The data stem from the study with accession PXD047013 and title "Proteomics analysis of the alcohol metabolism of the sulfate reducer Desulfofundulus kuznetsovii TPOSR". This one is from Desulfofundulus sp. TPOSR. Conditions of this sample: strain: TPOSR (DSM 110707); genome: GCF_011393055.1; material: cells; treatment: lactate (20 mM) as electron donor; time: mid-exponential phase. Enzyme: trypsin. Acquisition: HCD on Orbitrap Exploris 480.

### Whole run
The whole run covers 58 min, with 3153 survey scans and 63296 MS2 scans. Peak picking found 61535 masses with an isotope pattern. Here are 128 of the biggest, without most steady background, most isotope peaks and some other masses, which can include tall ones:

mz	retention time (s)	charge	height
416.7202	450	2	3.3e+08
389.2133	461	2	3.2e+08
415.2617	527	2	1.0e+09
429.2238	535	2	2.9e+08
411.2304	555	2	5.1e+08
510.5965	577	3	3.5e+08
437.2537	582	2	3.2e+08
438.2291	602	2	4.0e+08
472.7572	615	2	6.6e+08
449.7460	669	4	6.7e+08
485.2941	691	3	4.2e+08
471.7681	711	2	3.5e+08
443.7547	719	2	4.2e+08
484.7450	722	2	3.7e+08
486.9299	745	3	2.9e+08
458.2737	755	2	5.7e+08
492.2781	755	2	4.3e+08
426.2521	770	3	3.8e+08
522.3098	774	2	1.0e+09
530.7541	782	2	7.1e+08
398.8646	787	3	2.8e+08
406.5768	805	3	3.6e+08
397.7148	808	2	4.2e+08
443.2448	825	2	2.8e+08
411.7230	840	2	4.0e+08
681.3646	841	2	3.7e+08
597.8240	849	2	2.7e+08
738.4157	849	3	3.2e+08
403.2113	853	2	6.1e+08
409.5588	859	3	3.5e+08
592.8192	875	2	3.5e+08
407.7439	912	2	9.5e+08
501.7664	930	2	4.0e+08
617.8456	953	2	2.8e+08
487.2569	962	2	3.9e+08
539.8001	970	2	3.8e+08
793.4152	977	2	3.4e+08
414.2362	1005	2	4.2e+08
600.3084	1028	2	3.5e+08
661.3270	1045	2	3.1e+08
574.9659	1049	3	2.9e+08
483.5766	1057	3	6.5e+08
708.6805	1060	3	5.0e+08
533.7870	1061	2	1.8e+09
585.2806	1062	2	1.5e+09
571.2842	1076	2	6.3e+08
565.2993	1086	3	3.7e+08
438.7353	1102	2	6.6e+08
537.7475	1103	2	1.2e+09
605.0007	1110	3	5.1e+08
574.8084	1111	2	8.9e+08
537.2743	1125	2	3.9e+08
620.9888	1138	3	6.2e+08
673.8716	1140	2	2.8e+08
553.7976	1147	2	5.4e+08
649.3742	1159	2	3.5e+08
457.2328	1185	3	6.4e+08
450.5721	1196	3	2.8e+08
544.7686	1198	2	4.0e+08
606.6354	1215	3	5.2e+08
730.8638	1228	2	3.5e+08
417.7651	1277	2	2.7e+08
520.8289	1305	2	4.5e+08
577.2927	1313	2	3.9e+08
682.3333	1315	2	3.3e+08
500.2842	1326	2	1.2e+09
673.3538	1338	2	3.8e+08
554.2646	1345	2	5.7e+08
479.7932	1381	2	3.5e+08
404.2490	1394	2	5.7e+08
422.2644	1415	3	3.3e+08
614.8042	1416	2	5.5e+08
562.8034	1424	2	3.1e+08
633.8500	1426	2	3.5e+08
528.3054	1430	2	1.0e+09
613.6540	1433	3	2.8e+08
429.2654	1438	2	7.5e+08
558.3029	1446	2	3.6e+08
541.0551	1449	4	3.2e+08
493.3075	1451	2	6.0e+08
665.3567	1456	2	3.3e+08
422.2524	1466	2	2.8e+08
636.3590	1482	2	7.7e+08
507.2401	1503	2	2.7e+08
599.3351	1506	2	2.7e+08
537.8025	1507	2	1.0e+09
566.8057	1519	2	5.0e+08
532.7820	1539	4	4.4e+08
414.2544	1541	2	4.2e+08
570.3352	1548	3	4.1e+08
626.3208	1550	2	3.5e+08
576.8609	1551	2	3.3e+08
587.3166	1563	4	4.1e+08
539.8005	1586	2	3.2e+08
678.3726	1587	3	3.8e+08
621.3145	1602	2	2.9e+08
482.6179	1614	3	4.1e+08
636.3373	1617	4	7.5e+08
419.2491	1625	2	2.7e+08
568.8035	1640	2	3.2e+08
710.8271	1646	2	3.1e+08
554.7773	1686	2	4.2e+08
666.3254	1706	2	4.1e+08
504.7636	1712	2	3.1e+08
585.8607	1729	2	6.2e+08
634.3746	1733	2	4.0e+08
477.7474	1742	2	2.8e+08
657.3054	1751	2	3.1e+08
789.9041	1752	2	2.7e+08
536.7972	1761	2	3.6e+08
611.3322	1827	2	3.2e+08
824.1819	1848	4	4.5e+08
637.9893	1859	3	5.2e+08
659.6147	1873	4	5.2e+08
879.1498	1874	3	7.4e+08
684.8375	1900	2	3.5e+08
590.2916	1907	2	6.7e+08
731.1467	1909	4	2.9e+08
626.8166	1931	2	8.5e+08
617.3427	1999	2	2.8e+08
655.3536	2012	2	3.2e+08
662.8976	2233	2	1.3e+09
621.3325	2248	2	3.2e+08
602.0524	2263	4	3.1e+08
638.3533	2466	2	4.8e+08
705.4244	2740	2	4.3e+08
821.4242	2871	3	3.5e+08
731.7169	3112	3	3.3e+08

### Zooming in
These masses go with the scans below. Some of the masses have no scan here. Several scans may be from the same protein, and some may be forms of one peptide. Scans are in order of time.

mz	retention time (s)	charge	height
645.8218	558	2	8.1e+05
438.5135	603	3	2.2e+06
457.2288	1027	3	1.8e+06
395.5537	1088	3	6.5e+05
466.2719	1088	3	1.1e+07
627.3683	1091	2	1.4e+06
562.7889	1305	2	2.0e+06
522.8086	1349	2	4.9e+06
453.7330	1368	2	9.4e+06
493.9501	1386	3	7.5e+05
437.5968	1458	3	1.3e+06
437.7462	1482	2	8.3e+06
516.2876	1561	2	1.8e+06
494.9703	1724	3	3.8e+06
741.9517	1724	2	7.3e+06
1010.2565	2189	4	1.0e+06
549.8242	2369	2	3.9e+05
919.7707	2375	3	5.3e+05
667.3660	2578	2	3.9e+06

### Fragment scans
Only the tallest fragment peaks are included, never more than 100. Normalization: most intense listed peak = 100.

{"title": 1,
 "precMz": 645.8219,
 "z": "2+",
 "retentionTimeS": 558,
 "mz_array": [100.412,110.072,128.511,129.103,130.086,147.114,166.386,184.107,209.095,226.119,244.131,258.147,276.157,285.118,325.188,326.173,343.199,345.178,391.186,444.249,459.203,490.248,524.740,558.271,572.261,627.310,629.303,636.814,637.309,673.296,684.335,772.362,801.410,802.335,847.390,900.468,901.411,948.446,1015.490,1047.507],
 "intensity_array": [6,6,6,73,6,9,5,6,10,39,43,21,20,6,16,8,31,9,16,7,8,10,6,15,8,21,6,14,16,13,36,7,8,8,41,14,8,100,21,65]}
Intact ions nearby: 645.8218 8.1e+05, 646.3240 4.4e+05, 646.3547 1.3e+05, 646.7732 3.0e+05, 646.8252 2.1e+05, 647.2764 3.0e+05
Plausible peptides: {"DKVTYGHVN[Deamidated]EK": 0.99}
Source protein: NAD(P)-dependent iron-only hydrogenase iron-sulfur protein (SAMN02745219_01252, A0A1M6EMS8, Desulfofundulus thermosubterraneus)
Peak assignments: 110.072 = H immonium, 129.103 = y1-H2O, 130.086 = y1-NH3, 147.114 = y1, 226.119 = b2-H2O, 244.131 = b2, 258.147 = y2-H2O, 276.157 = y2, 325.188 = b3-H2O, 326.173 = b3-NH3, 343.199 = b3, 391.186 = y3, 444.249 = b4, 459.203 = internal TYGH, 490.248 = y4, 627.310 = y5, 636.814 = precursor-H2O++, 637.309 = precursor-NH3++, 684.335 = y6, 847.390 = y7, 900.468 = b8, 948.446 = y8, 1015.490 = b9, 1047.507 = y9

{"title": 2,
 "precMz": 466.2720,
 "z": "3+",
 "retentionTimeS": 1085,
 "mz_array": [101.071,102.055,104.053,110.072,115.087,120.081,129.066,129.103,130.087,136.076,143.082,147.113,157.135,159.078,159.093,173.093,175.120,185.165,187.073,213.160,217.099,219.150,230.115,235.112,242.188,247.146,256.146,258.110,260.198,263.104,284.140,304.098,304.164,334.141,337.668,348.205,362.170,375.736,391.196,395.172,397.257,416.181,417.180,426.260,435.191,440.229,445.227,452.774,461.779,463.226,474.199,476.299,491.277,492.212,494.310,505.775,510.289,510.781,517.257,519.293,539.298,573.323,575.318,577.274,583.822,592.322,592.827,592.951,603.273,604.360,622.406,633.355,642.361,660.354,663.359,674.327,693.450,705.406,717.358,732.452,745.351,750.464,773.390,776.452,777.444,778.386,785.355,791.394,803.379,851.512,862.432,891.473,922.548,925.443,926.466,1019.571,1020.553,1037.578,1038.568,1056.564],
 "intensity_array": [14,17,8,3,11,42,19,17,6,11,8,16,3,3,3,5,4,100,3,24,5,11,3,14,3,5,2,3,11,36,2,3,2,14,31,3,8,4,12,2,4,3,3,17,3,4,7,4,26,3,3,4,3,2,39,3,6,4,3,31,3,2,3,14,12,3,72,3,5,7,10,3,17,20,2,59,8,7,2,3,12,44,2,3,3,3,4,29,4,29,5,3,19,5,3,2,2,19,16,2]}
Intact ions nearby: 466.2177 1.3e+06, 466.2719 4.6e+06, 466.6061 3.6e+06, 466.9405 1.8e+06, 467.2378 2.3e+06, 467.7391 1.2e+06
Plausible peptides: {"IVFDATGAKPHLK": 0.99}
Source protein: Acetaldehyde dehydrogenase (GFC01_10180, A0A6N7IST6, Desulfofundulus thermobenzoicus)
Peak assignments: 101.071 = internal GA-CO, 110.072 = H immonium, 120.081 = F immonium, 129.066 = internal GA, 129.103 = y1-H2O, 130.087 = y1-NH3, 147.113 = y1, 159.078 = internal TG, 173.093 = internal AT, 185.165 = a2, 187.073 = internal DA, 213.160 = b2, 219.150 = internal VF-CO, 230.115 = internal ATG, 242.188 = y2-H2O, 247.146 = internal VF, 260.198 = y2, 263.104 = internal FD, 334.141 = internal FDA, 348.205 = internal PHL, 362.170 = internal VFD, 375.736 = y7++, 397.257 = y3, 426.260 = y8++, 435.191 = internal FDAT, 452.774 = y9-H2O++, 461.779 = y9++, 476.299 = y4-H2O, 494.310 = y4, 510.289 = y10-H2O++, 510.781 = y10-NH3++, 519.293 = y10++, 583.822 = y11-H2O++, 592.827 = y11++, 622.406 = y5, 633.355 = y12-H2O++, 642.361 = y12++, 693.450 = y6, 750.464 = y7, 851.512 = y8, 922.548 = y9, 1019.571 = y10-H2O, 1020.553 = y10-NH3, 1037.578 = y10

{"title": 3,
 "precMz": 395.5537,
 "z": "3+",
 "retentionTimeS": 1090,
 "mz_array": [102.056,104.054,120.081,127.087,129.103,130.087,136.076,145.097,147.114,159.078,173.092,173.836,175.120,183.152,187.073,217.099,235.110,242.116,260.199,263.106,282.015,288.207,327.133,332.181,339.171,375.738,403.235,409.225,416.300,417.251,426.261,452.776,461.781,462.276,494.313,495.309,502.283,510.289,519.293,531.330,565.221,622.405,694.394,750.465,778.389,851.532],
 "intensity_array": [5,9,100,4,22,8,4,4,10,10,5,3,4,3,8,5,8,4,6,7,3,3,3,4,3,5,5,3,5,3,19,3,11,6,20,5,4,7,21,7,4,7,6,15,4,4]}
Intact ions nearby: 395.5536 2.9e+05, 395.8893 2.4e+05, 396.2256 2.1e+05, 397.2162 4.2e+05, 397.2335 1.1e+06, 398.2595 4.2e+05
Compared with scan 2, this peptide measures about 212.15 Da lighter. The two peak together, so the shorter may have broken off the longer in the ion source. Recurring here: that scan's y2, y4, y5, y7, y7++, y8++, y9++ and y10++.
Plausible peptides: {"FDATGAKPHLK": 0.99}
Source protein: Acetaldehyde dehydrogenase (GFC01_10180, A0A6N7IST6, Desulfofundulus thermobenzoicus)
Peak assignments: 120.081 = F immonium, 129.103 = y1-H2O, 130.087 = y1-NH3, 145.097 = internal AT-CO, 147.114 = y1, 159.078 = internal TG, 173.092 = internal AT, 187.073 = internal DA, 235.110 = a2, 260.199 = y2, 263.106 = b2, 375.738 = y7++, 417.251 = y8-H2O++, 426.261 = y8++, 452.776 = y9-H2O++, 461.781 = y9++, 494.313 = y4, 510.289 = y10-H2O++, 519.293 = y10++, 622.405 = y5, 750.465 = y7

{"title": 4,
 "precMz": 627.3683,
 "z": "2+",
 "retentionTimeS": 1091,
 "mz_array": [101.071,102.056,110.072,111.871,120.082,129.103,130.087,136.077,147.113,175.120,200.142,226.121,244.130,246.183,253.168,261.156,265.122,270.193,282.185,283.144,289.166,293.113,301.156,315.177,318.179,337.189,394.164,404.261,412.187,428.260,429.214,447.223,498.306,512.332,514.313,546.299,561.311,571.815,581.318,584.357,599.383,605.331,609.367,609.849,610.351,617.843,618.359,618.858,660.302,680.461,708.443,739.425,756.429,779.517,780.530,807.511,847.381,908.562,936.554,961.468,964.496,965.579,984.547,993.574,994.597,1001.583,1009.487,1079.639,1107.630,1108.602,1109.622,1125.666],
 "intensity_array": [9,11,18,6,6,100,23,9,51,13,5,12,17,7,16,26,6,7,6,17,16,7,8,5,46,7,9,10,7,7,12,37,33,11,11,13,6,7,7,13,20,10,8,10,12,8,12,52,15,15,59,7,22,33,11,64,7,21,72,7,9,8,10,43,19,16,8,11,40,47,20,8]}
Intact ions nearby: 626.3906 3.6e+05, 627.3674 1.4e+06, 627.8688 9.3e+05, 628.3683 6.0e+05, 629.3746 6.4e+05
Plausible peptides: {"LRVEPLVEGNK": 0.99}
Source protein: a variant or close relative of Acetaldehyde dehydrogenase (GFC01_10180, A0A6N7IST6, Desulfofundulus thermobenzoicus)
Peak assignments: 102.056 = E immonium, 129.103 = y1-H2O, 130.087 = y1-NH3, 147.113 = y1, 244.130 = y2-NH3, 253.168 = b2-NH3, 261.156 = y2, 270.193 = b2, 301.156 = y3-NH3, 318.179 = y3, 404.261 = b7++, 429.214 = y4-H2O, 447.223 = y4, 498.306 = b4, 546.299 = y5, 618.359 = precursor-H2O++, 618.858 = precursor-NH3++, 708.443 = b6, 756.429 = y7, 779.517 = a7, 807.511 = b7, 908.562 = a8, 936.554 = b8, 965.579 = a9, 984.547 = y9, 993.574 = b9, 1107.630 = b10

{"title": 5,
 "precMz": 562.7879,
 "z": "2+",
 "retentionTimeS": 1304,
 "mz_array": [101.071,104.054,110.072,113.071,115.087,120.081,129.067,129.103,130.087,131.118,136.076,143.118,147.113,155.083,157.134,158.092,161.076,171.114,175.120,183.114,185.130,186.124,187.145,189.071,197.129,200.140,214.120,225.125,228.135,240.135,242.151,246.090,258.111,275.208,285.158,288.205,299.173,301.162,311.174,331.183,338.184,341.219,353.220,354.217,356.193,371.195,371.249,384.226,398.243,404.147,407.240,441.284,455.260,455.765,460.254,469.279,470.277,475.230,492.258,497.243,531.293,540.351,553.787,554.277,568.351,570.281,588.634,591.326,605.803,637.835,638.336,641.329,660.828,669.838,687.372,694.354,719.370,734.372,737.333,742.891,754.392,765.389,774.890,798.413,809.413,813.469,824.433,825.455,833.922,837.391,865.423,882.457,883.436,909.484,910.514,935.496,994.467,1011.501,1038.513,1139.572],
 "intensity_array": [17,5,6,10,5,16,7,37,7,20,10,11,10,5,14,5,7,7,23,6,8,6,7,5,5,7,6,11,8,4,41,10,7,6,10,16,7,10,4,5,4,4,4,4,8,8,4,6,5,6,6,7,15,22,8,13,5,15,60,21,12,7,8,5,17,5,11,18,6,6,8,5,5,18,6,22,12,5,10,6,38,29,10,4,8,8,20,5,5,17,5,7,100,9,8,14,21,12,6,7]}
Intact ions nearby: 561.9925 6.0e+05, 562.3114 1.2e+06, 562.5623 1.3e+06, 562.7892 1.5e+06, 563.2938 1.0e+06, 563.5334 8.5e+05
Plausible peptides: {"IQEYVPGYR": 0.90}
Source protein: Acetaldehyde dehydrogenase (GFC01_10180, A0A6N7IST6, Desulfofundulus thermobenzoicus)
Peak assignments: 101.071 = Q immonium, 136.076 = Y immonium, 158.092 = y1-NH3, 175.120 = y1, 225.125 = b2-NH3, 242.151 = b2, 338.184 = y2, 371.195 = b3, 475.230 = y4-NH3, 492.258 = y4, 497.243 = y8-H2O++, 553.787 = precursor-H2O++, 554.277 = precursor-NH3++, 591.326 = y5, 754.392 = y6, 865.423 = y7-H2O, 883.436 = y7, 994.467 = y8-NH3, 1011.501 = y8
Apparently also in the isolation window: LAGGVAVIQVGAATETEM[Oxidation]KEKK/4 at m/z 562.31, with 147.113 = y1, 185.130 = b2, 275.208 = y2, 299.173 = b4, 398.243 = b5, 469.279 = b6, 568.351 = b7, 1038.513 = y8, 1139.572 = y9

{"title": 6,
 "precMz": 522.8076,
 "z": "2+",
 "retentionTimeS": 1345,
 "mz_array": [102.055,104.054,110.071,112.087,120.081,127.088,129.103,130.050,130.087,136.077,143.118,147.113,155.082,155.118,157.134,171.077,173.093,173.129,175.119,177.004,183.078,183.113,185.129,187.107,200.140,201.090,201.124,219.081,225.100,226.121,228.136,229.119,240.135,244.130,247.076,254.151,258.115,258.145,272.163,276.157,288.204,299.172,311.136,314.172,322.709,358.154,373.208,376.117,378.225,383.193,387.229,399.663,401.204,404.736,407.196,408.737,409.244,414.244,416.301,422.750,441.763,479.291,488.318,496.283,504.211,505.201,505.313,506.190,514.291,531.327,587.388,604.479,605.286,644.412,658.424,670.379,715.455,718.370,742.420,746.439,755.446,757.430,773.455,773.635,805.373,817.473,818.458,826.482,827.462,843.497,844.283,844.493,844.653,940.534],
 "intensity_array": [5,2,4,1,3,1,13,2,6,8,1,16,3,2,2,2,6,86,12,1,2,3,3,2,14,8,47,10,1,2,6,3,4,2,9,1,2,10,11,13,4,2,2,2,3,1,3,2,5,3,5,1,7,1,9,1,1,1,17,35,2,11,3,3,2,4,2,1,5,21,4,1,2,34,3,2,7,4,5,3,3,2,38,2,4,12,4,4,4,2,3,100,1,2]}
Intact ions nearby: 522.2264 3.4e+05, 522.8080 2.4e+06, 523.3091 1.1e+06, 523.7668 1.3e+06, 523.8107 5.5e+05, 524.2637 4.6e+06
Plausible peptides: {"SLAELDKLR": 0.99}
Source protein: NAD(P)-dependent iron-only hydrogenase iron-sulfur protein (SAMN02745219_01252, A0A1M6EMS8, Desulfofundulus thermosubterraneus)
Peak assignments: 102.055 = E immonium, 112.087 = R-NH3 immonium, 157.134 = internal LA-CO, 173.093 = internal AE-CO, 173.129 = a2, 175.119 = y1, 183.078 = internal AE-H2O, 183.113 = b2-H2O, 185.129 = internal LA, 201.090 = internal AE, 201.124 = b2, 229.119 = internal LD, 244.130 = internal DK, 254.151 = b3-H2O, 272.163 = b3, 288.204 = y2, 314.172 = internal LAE, 322.709 = y5++, 373.208 = a4, 378.225 = y6-H2O++, 383.193 = b4-H2O, 387.229 = y6++, 401.204 = b4, 416.301 = y3, 422.750 = y7++, 479.291 = y8++, 496.283 = b5-H2O, 514.291 = b5, 531.327 = y4, 644.412 = y5, 755.446 = y6-H2O, 773.455 = y6, 826.482 = y7-H2O, 827.462 = y7-NH3, 844.493 = y7

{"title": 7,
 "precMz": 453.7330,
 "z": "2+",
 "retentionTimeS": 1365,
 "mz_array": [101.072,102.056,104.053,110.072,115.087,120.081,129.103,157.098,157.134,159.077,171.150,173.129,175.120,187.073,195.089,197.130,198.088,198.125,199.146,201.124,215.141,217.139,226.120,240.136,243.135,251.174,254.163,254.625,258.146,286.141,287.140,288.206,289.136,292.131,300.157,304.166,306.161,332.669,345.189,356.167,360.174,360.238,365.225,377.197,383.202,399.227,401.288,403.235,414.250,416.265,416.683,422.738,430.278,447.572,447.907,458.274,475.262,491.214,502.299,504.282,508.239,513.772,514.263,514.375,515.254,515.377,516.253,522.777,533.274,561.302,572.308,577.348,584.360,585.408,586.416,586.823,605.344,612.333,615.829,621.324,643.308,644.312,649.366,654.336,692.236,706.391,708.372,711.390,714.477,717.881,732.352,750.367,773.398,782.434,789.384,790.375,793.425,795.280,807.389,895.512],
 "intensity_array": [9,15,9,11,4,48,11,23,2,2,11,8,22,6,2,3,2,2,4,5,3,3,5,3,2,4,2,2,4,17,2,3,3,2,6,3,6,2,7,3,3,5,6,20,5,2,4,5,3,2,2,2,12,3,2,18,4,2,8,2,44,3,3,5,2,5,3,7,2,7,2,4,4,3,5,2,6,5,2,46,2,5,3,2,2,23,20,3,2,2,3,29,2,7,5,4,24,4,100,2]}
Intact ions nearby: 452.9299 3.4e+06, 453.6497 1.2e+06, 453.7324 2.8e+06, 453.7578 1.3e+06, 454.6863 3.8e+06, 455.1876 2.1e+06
Plausible peptides: {"VGELMAMR": 0.99}
Source protein: Acetaldehyde dehydrogenase (GFC01_10180, A0A6N7IST6, Desulfofundulus thermobenzoicus)
Peak assignments: 102.056 = E immonium, 104.053 = M immonium, 129.103 = a2, 157.098 = b2, 159.077 = internal GE-CO, 175.120 = y1, 187.073 = internal GE, 215.141 = internal EL-CO, 243.135 = internal EL, 254.625 = y4++, 258.146 = a3, 286.141 = b3, 289.136 = y2-NH3, 300.157 = internal GEL, 306.161 = y2, 360.174 = y3-NH3, 377.197 = y3, 399.227 = b4, 491.214 = y4-NH3, 508.239 = y4, 621.324 = y5, 732.352 = b7, 750.367 = y6, 789.384 = y7-H2O, 807.389 = y7
Apparently also in the isolation window: RSTIFPQMIGHTLAVHDGRK/5 at m/z 453.65, with 345.189 = b3, 360.238 = y3, 458.274 = b4, 475.262 = y4, 605.344 = b5, 711.390 = y6, 782.434 = y7, 895.512 = y8

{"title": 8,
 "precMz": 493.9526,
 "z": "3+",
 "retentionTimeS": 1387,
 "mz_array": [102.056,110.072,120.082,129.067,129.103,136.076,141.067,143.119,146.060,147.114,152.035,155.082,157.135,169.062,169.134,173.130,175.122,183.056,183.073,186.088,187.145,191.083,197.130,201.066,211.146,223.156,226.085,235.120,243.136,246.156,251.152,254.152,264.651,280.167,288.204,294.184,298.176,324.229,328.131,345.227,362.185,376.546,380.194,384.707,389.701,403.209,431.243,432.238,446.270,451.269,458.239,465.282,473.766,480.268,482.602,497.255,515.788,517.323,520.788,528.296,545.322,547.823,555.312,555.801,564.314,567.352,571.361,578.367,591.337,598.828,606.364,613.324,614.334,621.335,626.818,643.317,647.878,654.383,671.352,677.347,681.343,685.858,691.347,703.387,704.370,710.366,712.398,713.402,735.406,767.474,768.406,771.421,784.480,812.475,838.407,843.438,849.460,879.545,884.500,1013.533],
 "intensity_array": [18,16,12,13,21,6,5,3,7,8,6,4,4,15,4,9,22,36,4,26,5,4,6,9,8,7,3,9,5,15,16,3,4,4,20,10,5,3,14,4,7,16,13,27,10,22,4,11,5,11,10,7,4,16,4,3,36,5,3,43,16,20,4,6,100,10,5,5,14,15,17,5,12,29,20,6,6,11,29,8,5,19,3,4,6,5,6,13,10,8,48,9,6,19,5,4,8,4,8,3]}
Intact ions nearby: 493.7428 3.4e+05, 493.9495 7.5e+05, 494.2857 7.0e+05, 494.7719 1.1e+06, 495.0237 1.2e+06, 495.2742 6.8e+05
Plausible peptides: {"GQLSPLLKDPHFK": 0.99}
Source protein: Uncharacterized conserved protein, DUF39 family (SAMN02745219_02792, A0A1M6K6F4, Desulfofundulus thermosubterraneus)
Peak assignments: 110.072 = H immonium, 120.082 = F immonium, 129.103 = y1-H2O, 147.114 = y1, 169.062 = b2-NH3, 186.088 = b2, 264.651 = y4++, 294.184 = y2, 431.243 = y3, 528.296 = y4, 547.823 = y9++, 591.337 = y10++, 643.317 = y5, 647.878 = y11++, 703.387 = y12-NH3++, 771.421 = y6, 884.500 = y7

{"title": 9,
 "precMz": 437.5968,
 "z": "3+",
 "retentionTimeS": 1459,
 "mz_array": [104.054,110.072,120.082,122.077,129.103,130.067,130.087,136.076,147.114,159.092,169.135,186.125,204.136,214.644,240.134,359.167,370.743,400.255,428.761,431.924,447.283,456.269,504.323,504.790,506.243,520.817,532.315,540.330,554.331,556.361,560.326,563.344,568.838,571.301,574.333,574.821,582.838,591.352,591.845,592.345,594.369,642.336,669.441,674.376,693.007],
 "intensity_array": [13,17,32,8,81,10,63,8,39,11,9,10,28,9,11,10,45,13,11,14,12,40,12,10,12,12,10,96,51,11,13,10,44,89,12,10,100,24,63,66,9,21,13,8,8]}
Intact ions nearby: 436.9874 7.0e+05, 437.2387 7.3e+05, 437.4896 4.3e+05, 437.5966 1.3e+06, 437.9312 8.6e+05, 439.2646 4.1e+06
Plausible peptides: {"RLWDALRPVGK": 0.99}
Source protein: Sporulation-control protein (SAMN02745219_00690, A0A1M6CIJ0, Desulfofundulus thermosubterraneus)
Peak assignments: 129.103 = y1-H2O, 130.087 = y1-NH3, 147.114 = y1, 159.092 = W immonium, 186.125 = y2-H2O, 204.136 = y2, 370.743 = y7++, 400.255 = y4, 431.924 = precursor-NH3+++, 456.269 = b3, 504.790 = b8++, 554.331 = b9++, 556.361 = y5, 568.838 = y10-H2O++, 571.301 = b4, 574.333 = b10-NH3++, 582.838 = b10++, 642.336 = b5, 669.441 = y6

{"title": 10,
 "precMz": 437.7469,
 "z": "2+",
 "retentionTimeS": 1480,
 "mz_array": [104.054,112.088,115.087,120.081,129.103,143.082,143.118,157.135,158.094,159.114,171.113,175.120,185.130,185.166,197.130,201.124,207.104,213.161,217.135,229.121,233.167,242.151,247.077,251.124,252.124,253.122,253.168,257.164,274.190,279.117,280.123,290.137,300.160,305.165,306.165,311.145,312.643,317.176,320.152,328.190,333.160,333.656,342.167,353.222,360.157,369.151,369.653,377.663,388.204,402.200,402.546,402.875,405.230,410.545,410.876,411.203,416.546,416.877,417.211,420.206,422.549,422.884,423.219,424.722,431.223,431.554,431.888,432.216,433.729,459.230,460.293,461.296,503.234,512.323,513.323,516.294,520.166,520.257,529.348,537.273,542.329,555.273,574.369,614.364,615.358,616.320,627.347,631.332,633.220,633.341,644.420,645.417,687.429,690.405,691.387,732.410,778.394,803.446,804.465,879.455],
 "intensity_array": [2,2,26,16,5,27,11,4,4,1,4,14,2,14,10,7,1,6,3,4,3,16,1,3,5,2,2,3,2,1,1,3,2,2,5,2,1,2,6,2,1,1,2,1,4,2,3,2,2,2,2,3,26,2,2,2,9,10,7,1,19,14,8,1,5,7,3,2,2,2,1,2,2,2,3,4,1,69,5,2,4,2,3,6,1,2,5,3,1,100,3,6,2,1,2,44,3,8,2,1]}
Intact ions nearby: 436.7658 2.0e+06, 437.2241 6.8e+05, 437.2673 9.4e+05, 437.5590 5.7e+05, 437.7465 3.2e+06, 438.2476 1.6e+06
Plausible peptides: {"AAVLDMVR": 0.99}
Source protein: Acetaldehyde dehydrogenase (GFC01_10180, A0A6N7IST6, Desulfofundulus thermobenzoicus)
Peak assignments: 104.054 = M immonium, 112.088 = R-NH3 immonium, 115.087 = a2, 143.082 = b2, 143.118 = internal AV-CO, 158.094 = y1-NH3, 171.113 = internal AV, 175.120 = y1, 185.166 = internal VL-CO, 201.124 = internal LD-CO, 213.161 = internal VL, 229.121 = internal LD, 242.151 = b3, 247.077 = internal DM, 257.164 = y2-NH3, 274.190 = y2, 317.176 = y5++, 328.190 = internal VLD, 360.157 = internal LDM, 388.204 = y3-NH3, 405.230 = y3, 459.230 = internal VLDM, 503.234 = y4-NH3, 520.257 = y4, 616.320 = y5-NH3, 633.341 = y5, 732.410 = y6, 803.446 = y7

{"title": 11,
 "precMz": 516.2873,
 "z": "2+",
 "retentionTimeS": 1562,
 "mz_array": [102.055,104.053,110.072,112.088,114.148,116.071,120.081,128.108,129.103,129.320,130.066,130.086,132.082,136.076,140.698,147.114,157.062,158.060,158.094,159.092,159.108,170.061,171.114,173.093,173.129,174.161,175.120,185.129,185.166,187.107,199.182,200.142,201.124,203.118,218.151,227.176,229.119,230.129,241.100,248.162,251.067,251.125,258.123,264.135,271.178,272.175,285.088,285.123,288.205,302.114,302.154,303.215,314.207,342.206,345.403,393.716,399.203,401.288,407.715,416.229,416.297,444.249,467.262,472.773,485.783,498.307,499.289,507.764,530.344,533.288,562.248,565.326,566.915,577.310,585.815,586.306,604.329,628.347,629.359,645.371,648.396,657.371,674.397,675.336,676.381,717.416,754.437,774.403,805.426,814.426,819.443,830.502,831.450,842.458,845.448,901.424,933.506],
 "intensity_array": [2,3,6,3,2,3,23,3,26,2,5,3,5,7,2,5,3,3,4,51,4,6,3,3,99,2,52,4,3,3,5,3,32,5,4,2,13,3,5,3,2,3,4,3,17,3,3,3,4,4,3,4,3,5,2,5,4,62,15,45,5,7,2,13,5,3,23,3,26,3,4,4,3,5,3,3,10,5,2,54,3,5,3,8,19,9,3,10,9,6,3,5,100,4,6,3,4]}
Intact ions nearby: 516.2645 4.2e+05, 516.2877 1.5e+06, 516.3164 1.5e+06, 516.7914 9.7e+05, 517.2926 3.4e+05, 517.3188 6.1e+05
Plausible peptides: {"SLWDNLKR": 0.99}
Source protein: Sporulation-control protein (SAMN02745219_00690, A0A1M6CIJ0, Desulfofundulus thermosubterraneus)
Peak assignments: 112.088 = R-NH3 immonium, 158.094 = y1-NH3, 159.092 = W immonium, 173.129 = a2, 175.120 = y1, 201.124 = b2, 302.114 = internal WD, 303.215 = y2, 407.715 = y6-NH3++, 416.229 = y6++, 416.297 = y3, 472.773 = y7++, 530.344 = y4, 628.347 = y5-NH3, 645.371 = y5, 814.426 = y6-NH3, 831.450 = y6
Apparently also in the isolation window: SLLLAGEVTK/2 at m/z 515.81, with 147.114 = y1, 248.162 = y2, 314.207 = b3, 604.329 = y6, 717.416 = y7, 830.502 = y8

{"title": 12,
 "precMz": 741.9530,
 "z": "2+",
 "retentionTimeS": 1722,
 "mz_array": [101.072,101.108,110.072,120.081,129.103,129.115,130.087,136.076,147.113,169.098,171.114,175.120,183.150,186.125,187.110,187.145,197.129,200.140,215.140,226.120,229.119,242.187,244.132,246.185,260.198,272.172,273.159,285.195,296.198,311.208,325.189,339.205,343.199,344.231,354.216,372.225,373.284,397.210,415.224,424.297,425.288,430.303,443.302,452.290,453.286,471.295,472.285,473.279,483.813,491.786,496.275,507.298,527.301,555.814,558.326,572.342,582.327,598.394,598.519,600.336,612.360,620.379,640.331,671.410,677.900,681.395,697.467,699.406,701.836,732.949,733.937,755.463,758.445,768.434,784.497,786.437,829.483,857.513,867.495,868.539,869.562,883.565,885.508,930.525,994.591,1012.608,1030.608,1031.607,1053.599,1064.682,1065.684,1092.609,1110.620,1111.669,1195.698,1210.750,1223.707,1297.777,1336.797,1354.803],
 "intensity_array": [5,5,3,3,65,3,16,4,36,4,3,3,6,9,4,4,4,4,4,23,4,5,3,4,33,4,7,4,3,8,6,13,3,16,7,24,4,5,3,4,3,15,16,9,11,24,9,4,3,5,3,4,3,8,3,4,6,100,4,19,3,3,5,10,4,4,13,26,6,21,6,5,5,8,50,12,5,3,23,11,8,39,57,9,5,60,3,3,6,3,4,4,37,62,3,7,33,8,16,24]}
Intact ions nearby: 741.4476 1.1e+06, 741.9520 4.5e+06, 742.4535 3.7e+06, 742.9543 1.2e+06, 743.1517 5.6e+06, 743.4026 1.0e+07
Plausible peptides: {"KGSVVEVSVPAGLLK": 0.99}
Source protein: Transcription elongation factor GreA (greA, A0A1M6JXJ7, Desulfofundulus thermosubterraneus)
Peak assignments: 101.108 = a1, 129.103 = y1-H2O, 130.087 = y1-NH3, 147.113 = y1, 169.098 = b2-NH3, 171.114 = internal GL, 186.125 = b2, 187.110 = internal SV, 197.129 = internal VP, 226.120 = internal PAG, 229.119 = internal VE, 242.187 = y2-H2O, 244.132 = internal GSV, 260.198 = y2, 273.159 = b3, 325.189 = internal VPAG, 339.205 = internal PAGL, 343.199 = internal GSVV, 344.231 = a4, 354.216 = b4-H2O, 372.225 = b4, 373.284 = y3, 430.303 = y4, 443.302 = a5, 452.290 = internal PAGLL, 453.286 = b5-H2O, 471.295 = b5, 491.786 = b10++, 527.301 = b11++, 555.814 = b12++, 572.342 = a6, 582.327 = b6-H2O, 598.394 = y6, 600.336 = b6, 612.360 = b13++, 671.410 = a7, 677.900 = y14++, 681.395 = b7-H2O, 697.467 = y7, 699.406 = b7, 732.949 = precursor-H2O++, 758.445 = a8, 768.434 = b8-H2O, 784.497 = y8, 786.437 = b8, 857.513 = a9, 867.495 = b9-H2O, 883.565 = y9, 885.508 = b9, 994.591 = y10-H2O, 1012.608 = y10, 1053.599 = b11, 1092.609 = b12-H2O, 1110.620 = b12, 1111.669 = y11, 1210.750 = y12, 1223.707 = b13, 1297.777 = y13, 1336.797 = b14, 1354.803 = y14

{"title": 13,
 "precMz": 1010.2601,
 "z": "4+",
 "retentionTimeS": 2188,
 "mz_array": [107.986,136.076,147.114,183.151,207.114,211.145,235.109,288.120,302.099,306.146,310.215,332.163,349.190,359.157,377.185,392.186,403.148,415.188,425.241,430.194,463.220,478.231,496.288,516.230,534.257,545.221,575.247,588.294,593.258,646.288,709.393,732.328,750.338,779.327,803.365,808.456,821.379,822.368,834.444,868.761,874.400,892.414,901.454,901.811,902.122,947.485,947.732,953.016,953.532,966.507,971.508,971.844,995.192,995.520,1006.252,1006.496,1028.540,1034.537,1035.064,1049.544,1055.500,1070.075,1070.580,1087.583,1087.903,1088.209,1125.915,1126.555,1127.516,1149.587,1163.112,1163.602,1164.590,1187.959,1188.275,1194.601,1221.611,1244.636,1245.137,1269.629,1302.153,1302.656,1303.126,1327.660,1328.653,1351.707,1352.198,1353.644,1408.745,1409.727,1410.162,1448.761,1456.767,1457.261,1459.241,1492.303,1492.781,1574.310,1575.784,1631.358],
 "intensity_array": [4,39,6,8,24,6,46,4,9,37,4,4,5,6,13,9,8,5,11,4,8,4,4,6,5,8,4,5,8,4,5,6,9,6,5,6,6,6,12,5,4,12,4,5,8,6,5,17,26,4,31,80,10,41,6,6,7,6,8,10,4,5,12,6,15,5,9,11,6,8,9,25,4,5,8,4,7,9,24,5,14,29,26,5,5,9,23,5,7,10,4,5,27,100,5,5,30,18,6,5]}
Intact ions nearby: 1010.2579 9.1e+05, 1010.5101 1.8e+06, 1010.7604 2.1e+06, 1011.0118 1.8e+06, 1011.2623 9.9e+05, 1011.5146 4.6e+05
Plausible peptides: {"YAAATDADLYAPIVDYGEAYPNRKPGNLGYVSYAQLK": 0.99}
Source protein: Uncharacterized conserved protein, DUF39 family (SAMN02745219_02792, A0A1M6K6F4, Desulfofundulus thermosubterraneus)
Peak assignments: 136.076 = Y immonium, 147.114 = y1, 207.114 = a2, 235.109 = b2, 288.120 = internal ATD, 302.099 = internal DAD, 306.146 = b3, 310.215 = internal PIV, 332.163 = internal YAP, 349.190 = a4, 359.157 = internal AATD, 377.185 = b4, 392.186 = internal DLY, 403.148 = internal TDAD, 425.241 = internal PIVD, 463.220 = internal ADLY, 478.231 = b5, 575.247 = b6-H2O, 593.258 = b6, 646.288 = b7-H2O, 709.393 = y6, 779.327 = b8, 808.456 = y7, 874.400 = b9-H2O, 892.414 = b9, 901.454 = y24+++, 953.016 = y17++, 971.508 = y8, 995.192 = y27+++, 1028.540 = y9, 1034.537 = y18++, 1049.544 = y28+++, 1070.075 = y19++, 1070.580 = y19++ isotope, 1163.112 = y21++, 1244.636 = y22++, 1245.137 = y22++ isotope, 1302.153 = y23++, 1302.656 = y23++ isotope, 1351.707 = y24++, 1352.198 = y24++ isotope, 1409.727 = y13, 1456.767 = y26++

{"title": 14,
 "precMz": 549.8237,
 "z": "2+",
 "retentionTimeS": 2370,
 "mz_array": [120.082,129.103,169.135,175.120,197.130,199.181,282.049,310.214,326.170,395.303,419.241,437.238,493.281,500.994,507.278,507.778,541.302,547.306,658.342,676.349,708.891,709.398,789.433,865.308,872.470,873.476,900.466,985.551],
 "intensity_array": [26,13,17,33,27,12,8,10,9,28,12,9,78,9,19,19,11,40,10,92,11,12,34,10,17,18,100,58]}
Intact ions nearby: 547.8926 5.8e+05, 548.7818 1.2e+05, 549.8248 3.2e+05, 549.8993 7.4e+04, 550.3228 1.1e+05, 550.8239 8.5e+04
Plausible peptides: {"ILT[Dehydrated]LEQMLR": 0.90}
Source protein: Transcription elongation factor GreA (greA, A0A1M6JXJ7, Desulfofundulus thermosubterraneus)
Peak assignments: 169.135 = internal LT[Dehydrated]-CO, 175.120 = y1, 197.130 = internal LT[Dehydrated], 199.181 = a2, 310.214 = b3, 419.241 = y3, 493.281 = y8++, 547.306 = y4, 658.342 = y5-H2O, 676.349 = y5, 789.433 = y6, 872.470 = y7, 873.476 = y7 isotope, 985.551 = y8

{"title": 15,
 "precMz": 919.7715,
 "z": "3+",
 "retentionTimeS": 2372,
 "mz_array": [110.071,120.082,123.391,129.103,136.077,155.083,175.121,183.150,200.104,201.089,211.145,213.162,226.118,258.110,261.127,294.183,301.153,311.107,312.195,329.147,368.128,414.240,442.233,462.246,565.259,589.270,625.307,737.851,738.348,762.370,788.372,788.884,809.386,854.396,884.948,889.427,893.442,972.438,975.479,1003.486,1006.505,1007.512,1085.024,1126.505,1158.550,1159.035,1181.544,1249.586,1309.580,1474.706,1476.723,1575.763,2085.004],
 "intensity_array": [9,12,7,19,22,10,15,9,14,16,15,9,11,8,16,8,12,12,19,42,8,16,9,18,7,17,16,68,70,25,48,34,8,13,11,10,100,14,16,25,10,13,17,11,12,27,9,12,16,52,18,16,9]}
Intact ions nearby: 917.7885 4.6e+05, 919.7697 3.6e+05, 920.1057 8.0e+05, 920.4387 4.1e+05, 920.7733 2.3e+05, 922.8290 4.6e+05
Plausible peptides: unidentified

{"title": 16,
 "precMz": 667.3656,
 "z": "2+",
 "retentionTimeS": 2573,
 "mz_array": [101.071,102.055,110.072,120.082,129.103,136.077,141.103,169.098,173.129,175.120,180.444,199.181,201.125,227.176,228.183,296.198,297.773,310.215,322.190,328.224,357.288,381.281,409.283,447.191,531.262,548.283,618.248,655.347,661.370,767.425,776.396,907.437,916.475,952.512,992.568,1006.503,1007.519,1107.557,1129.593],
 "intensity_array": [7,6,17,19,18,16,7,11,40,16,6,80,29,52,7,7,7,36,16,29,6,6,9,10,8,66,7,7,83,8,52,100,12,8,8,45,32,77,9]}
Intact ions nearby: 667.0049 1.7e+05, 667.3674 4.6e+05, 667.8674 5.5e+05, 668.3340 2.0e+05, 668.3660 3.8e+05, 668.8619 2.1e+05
Plausible peptides: unassigned

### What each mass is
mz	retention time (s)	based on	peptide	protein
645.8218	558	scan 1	DKVTYGHVN[Deamidated]EK	NAD(P)-dependent iron-only hydrogenase iron-sulfur protein (A0A1M6EMS8)
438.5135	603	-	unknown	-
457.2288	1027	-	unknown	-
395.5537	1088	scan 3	FDATGAKPHLK	Acetaldehyde dehydrogenase (A0A6N7IST6)
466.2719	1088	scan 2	IVFDATGAKPHLK	Acetaldehyde dehydrogenase (A0A6N7IST6)
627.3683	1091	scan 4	LRVEPLVEGNK	a variant or close relative of Acetaldehyde dehydrogenase (A0A6N7IST6)
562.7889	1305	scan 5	IQEYVPGYR	Acetaldehyde dehydrogenase (A0A6N7IST6)
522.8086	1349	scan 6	SLAELDKLR	NAD(P)-dependent iron-only hydrogenase iron-sulfur protein (A0A1M6EMS8)
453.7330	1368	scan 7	VGELMAMR	Acetaldehyde dehydrogenase (A0A6N7IST6)
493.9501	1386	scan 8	GQLSPLLKDPHFK	Uncharacterized conserved protein, DUF39 family (A0A1M6K6F4)
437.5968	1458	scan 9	RLWDALRPVGK	Sporulation-control protein (A0A1M6CIJ0)
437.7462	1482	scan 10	AAVLDMVR	Acetaldehyde dehydrogenase (A0A6N7IST6)
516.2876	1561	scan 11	SLWDNLKR	Sporulation-control protein (A0A1M6CIJ0)
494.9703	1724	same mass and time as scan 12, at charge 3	KGSVVEVSVPAGLLK	greA
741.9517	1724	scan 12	KGSVVEVSVPAGLLK	greA
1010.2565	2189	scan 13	YAAATDADLYAPIVDYGEAYPNRKPGNLGYVSYAQLK	Uncharacterized conserved protein, DUF39 family (A0A1M6K6F4)
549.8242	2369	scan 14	ILT[Dehydrated]LEQMLR	greA
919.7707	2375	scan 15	unknown	-
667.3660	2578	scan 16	unknown	-

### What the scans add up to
- Scans 1 and 6: 2 peptides of NAD(P)-dependent iron-only hydrogenase iron-sulfur protein (SAMN02745219_01252, A0A1M6EMS8, Desulfofundulus thermosubterraneus). These scans cover residues 3-11 and 86-96 of its 118 residues.
- Scans 2, 3, 4, 5, 7 and 10: 6 peptides of Acetaldehyde dehydrogenase (GFC01_10180, A0A6N7IST6, Desulfofundulus thermobenzoicus) or of its close relatives.
- Scans 8 and 13: 2 peptides of Uncharacterized conserved protein, DUF39 family (SAMN02745219_02792, A0A1M6K6F4, Desulfofundulus thermosubterraneus). These scans cover residues 200-212 and 300-336 of its 397 residues.
- Scans 9 and 11: 2 peptides of Sporulation-control protein (SAMN02745219_00690, A0A1M6CIJ0, Desulfofundulus thermosubterraneus). These scans cover residues 2-9 and 245-255 of its 265 residues.
- Scans 12 and 14: 2 peptides of Transcription elongation factor GreA (greA, A0A1M6JXJ7, Desulfofundulus thermosubterraneus). These scans cover residues 64-72 and 136-150 of its 157 residues.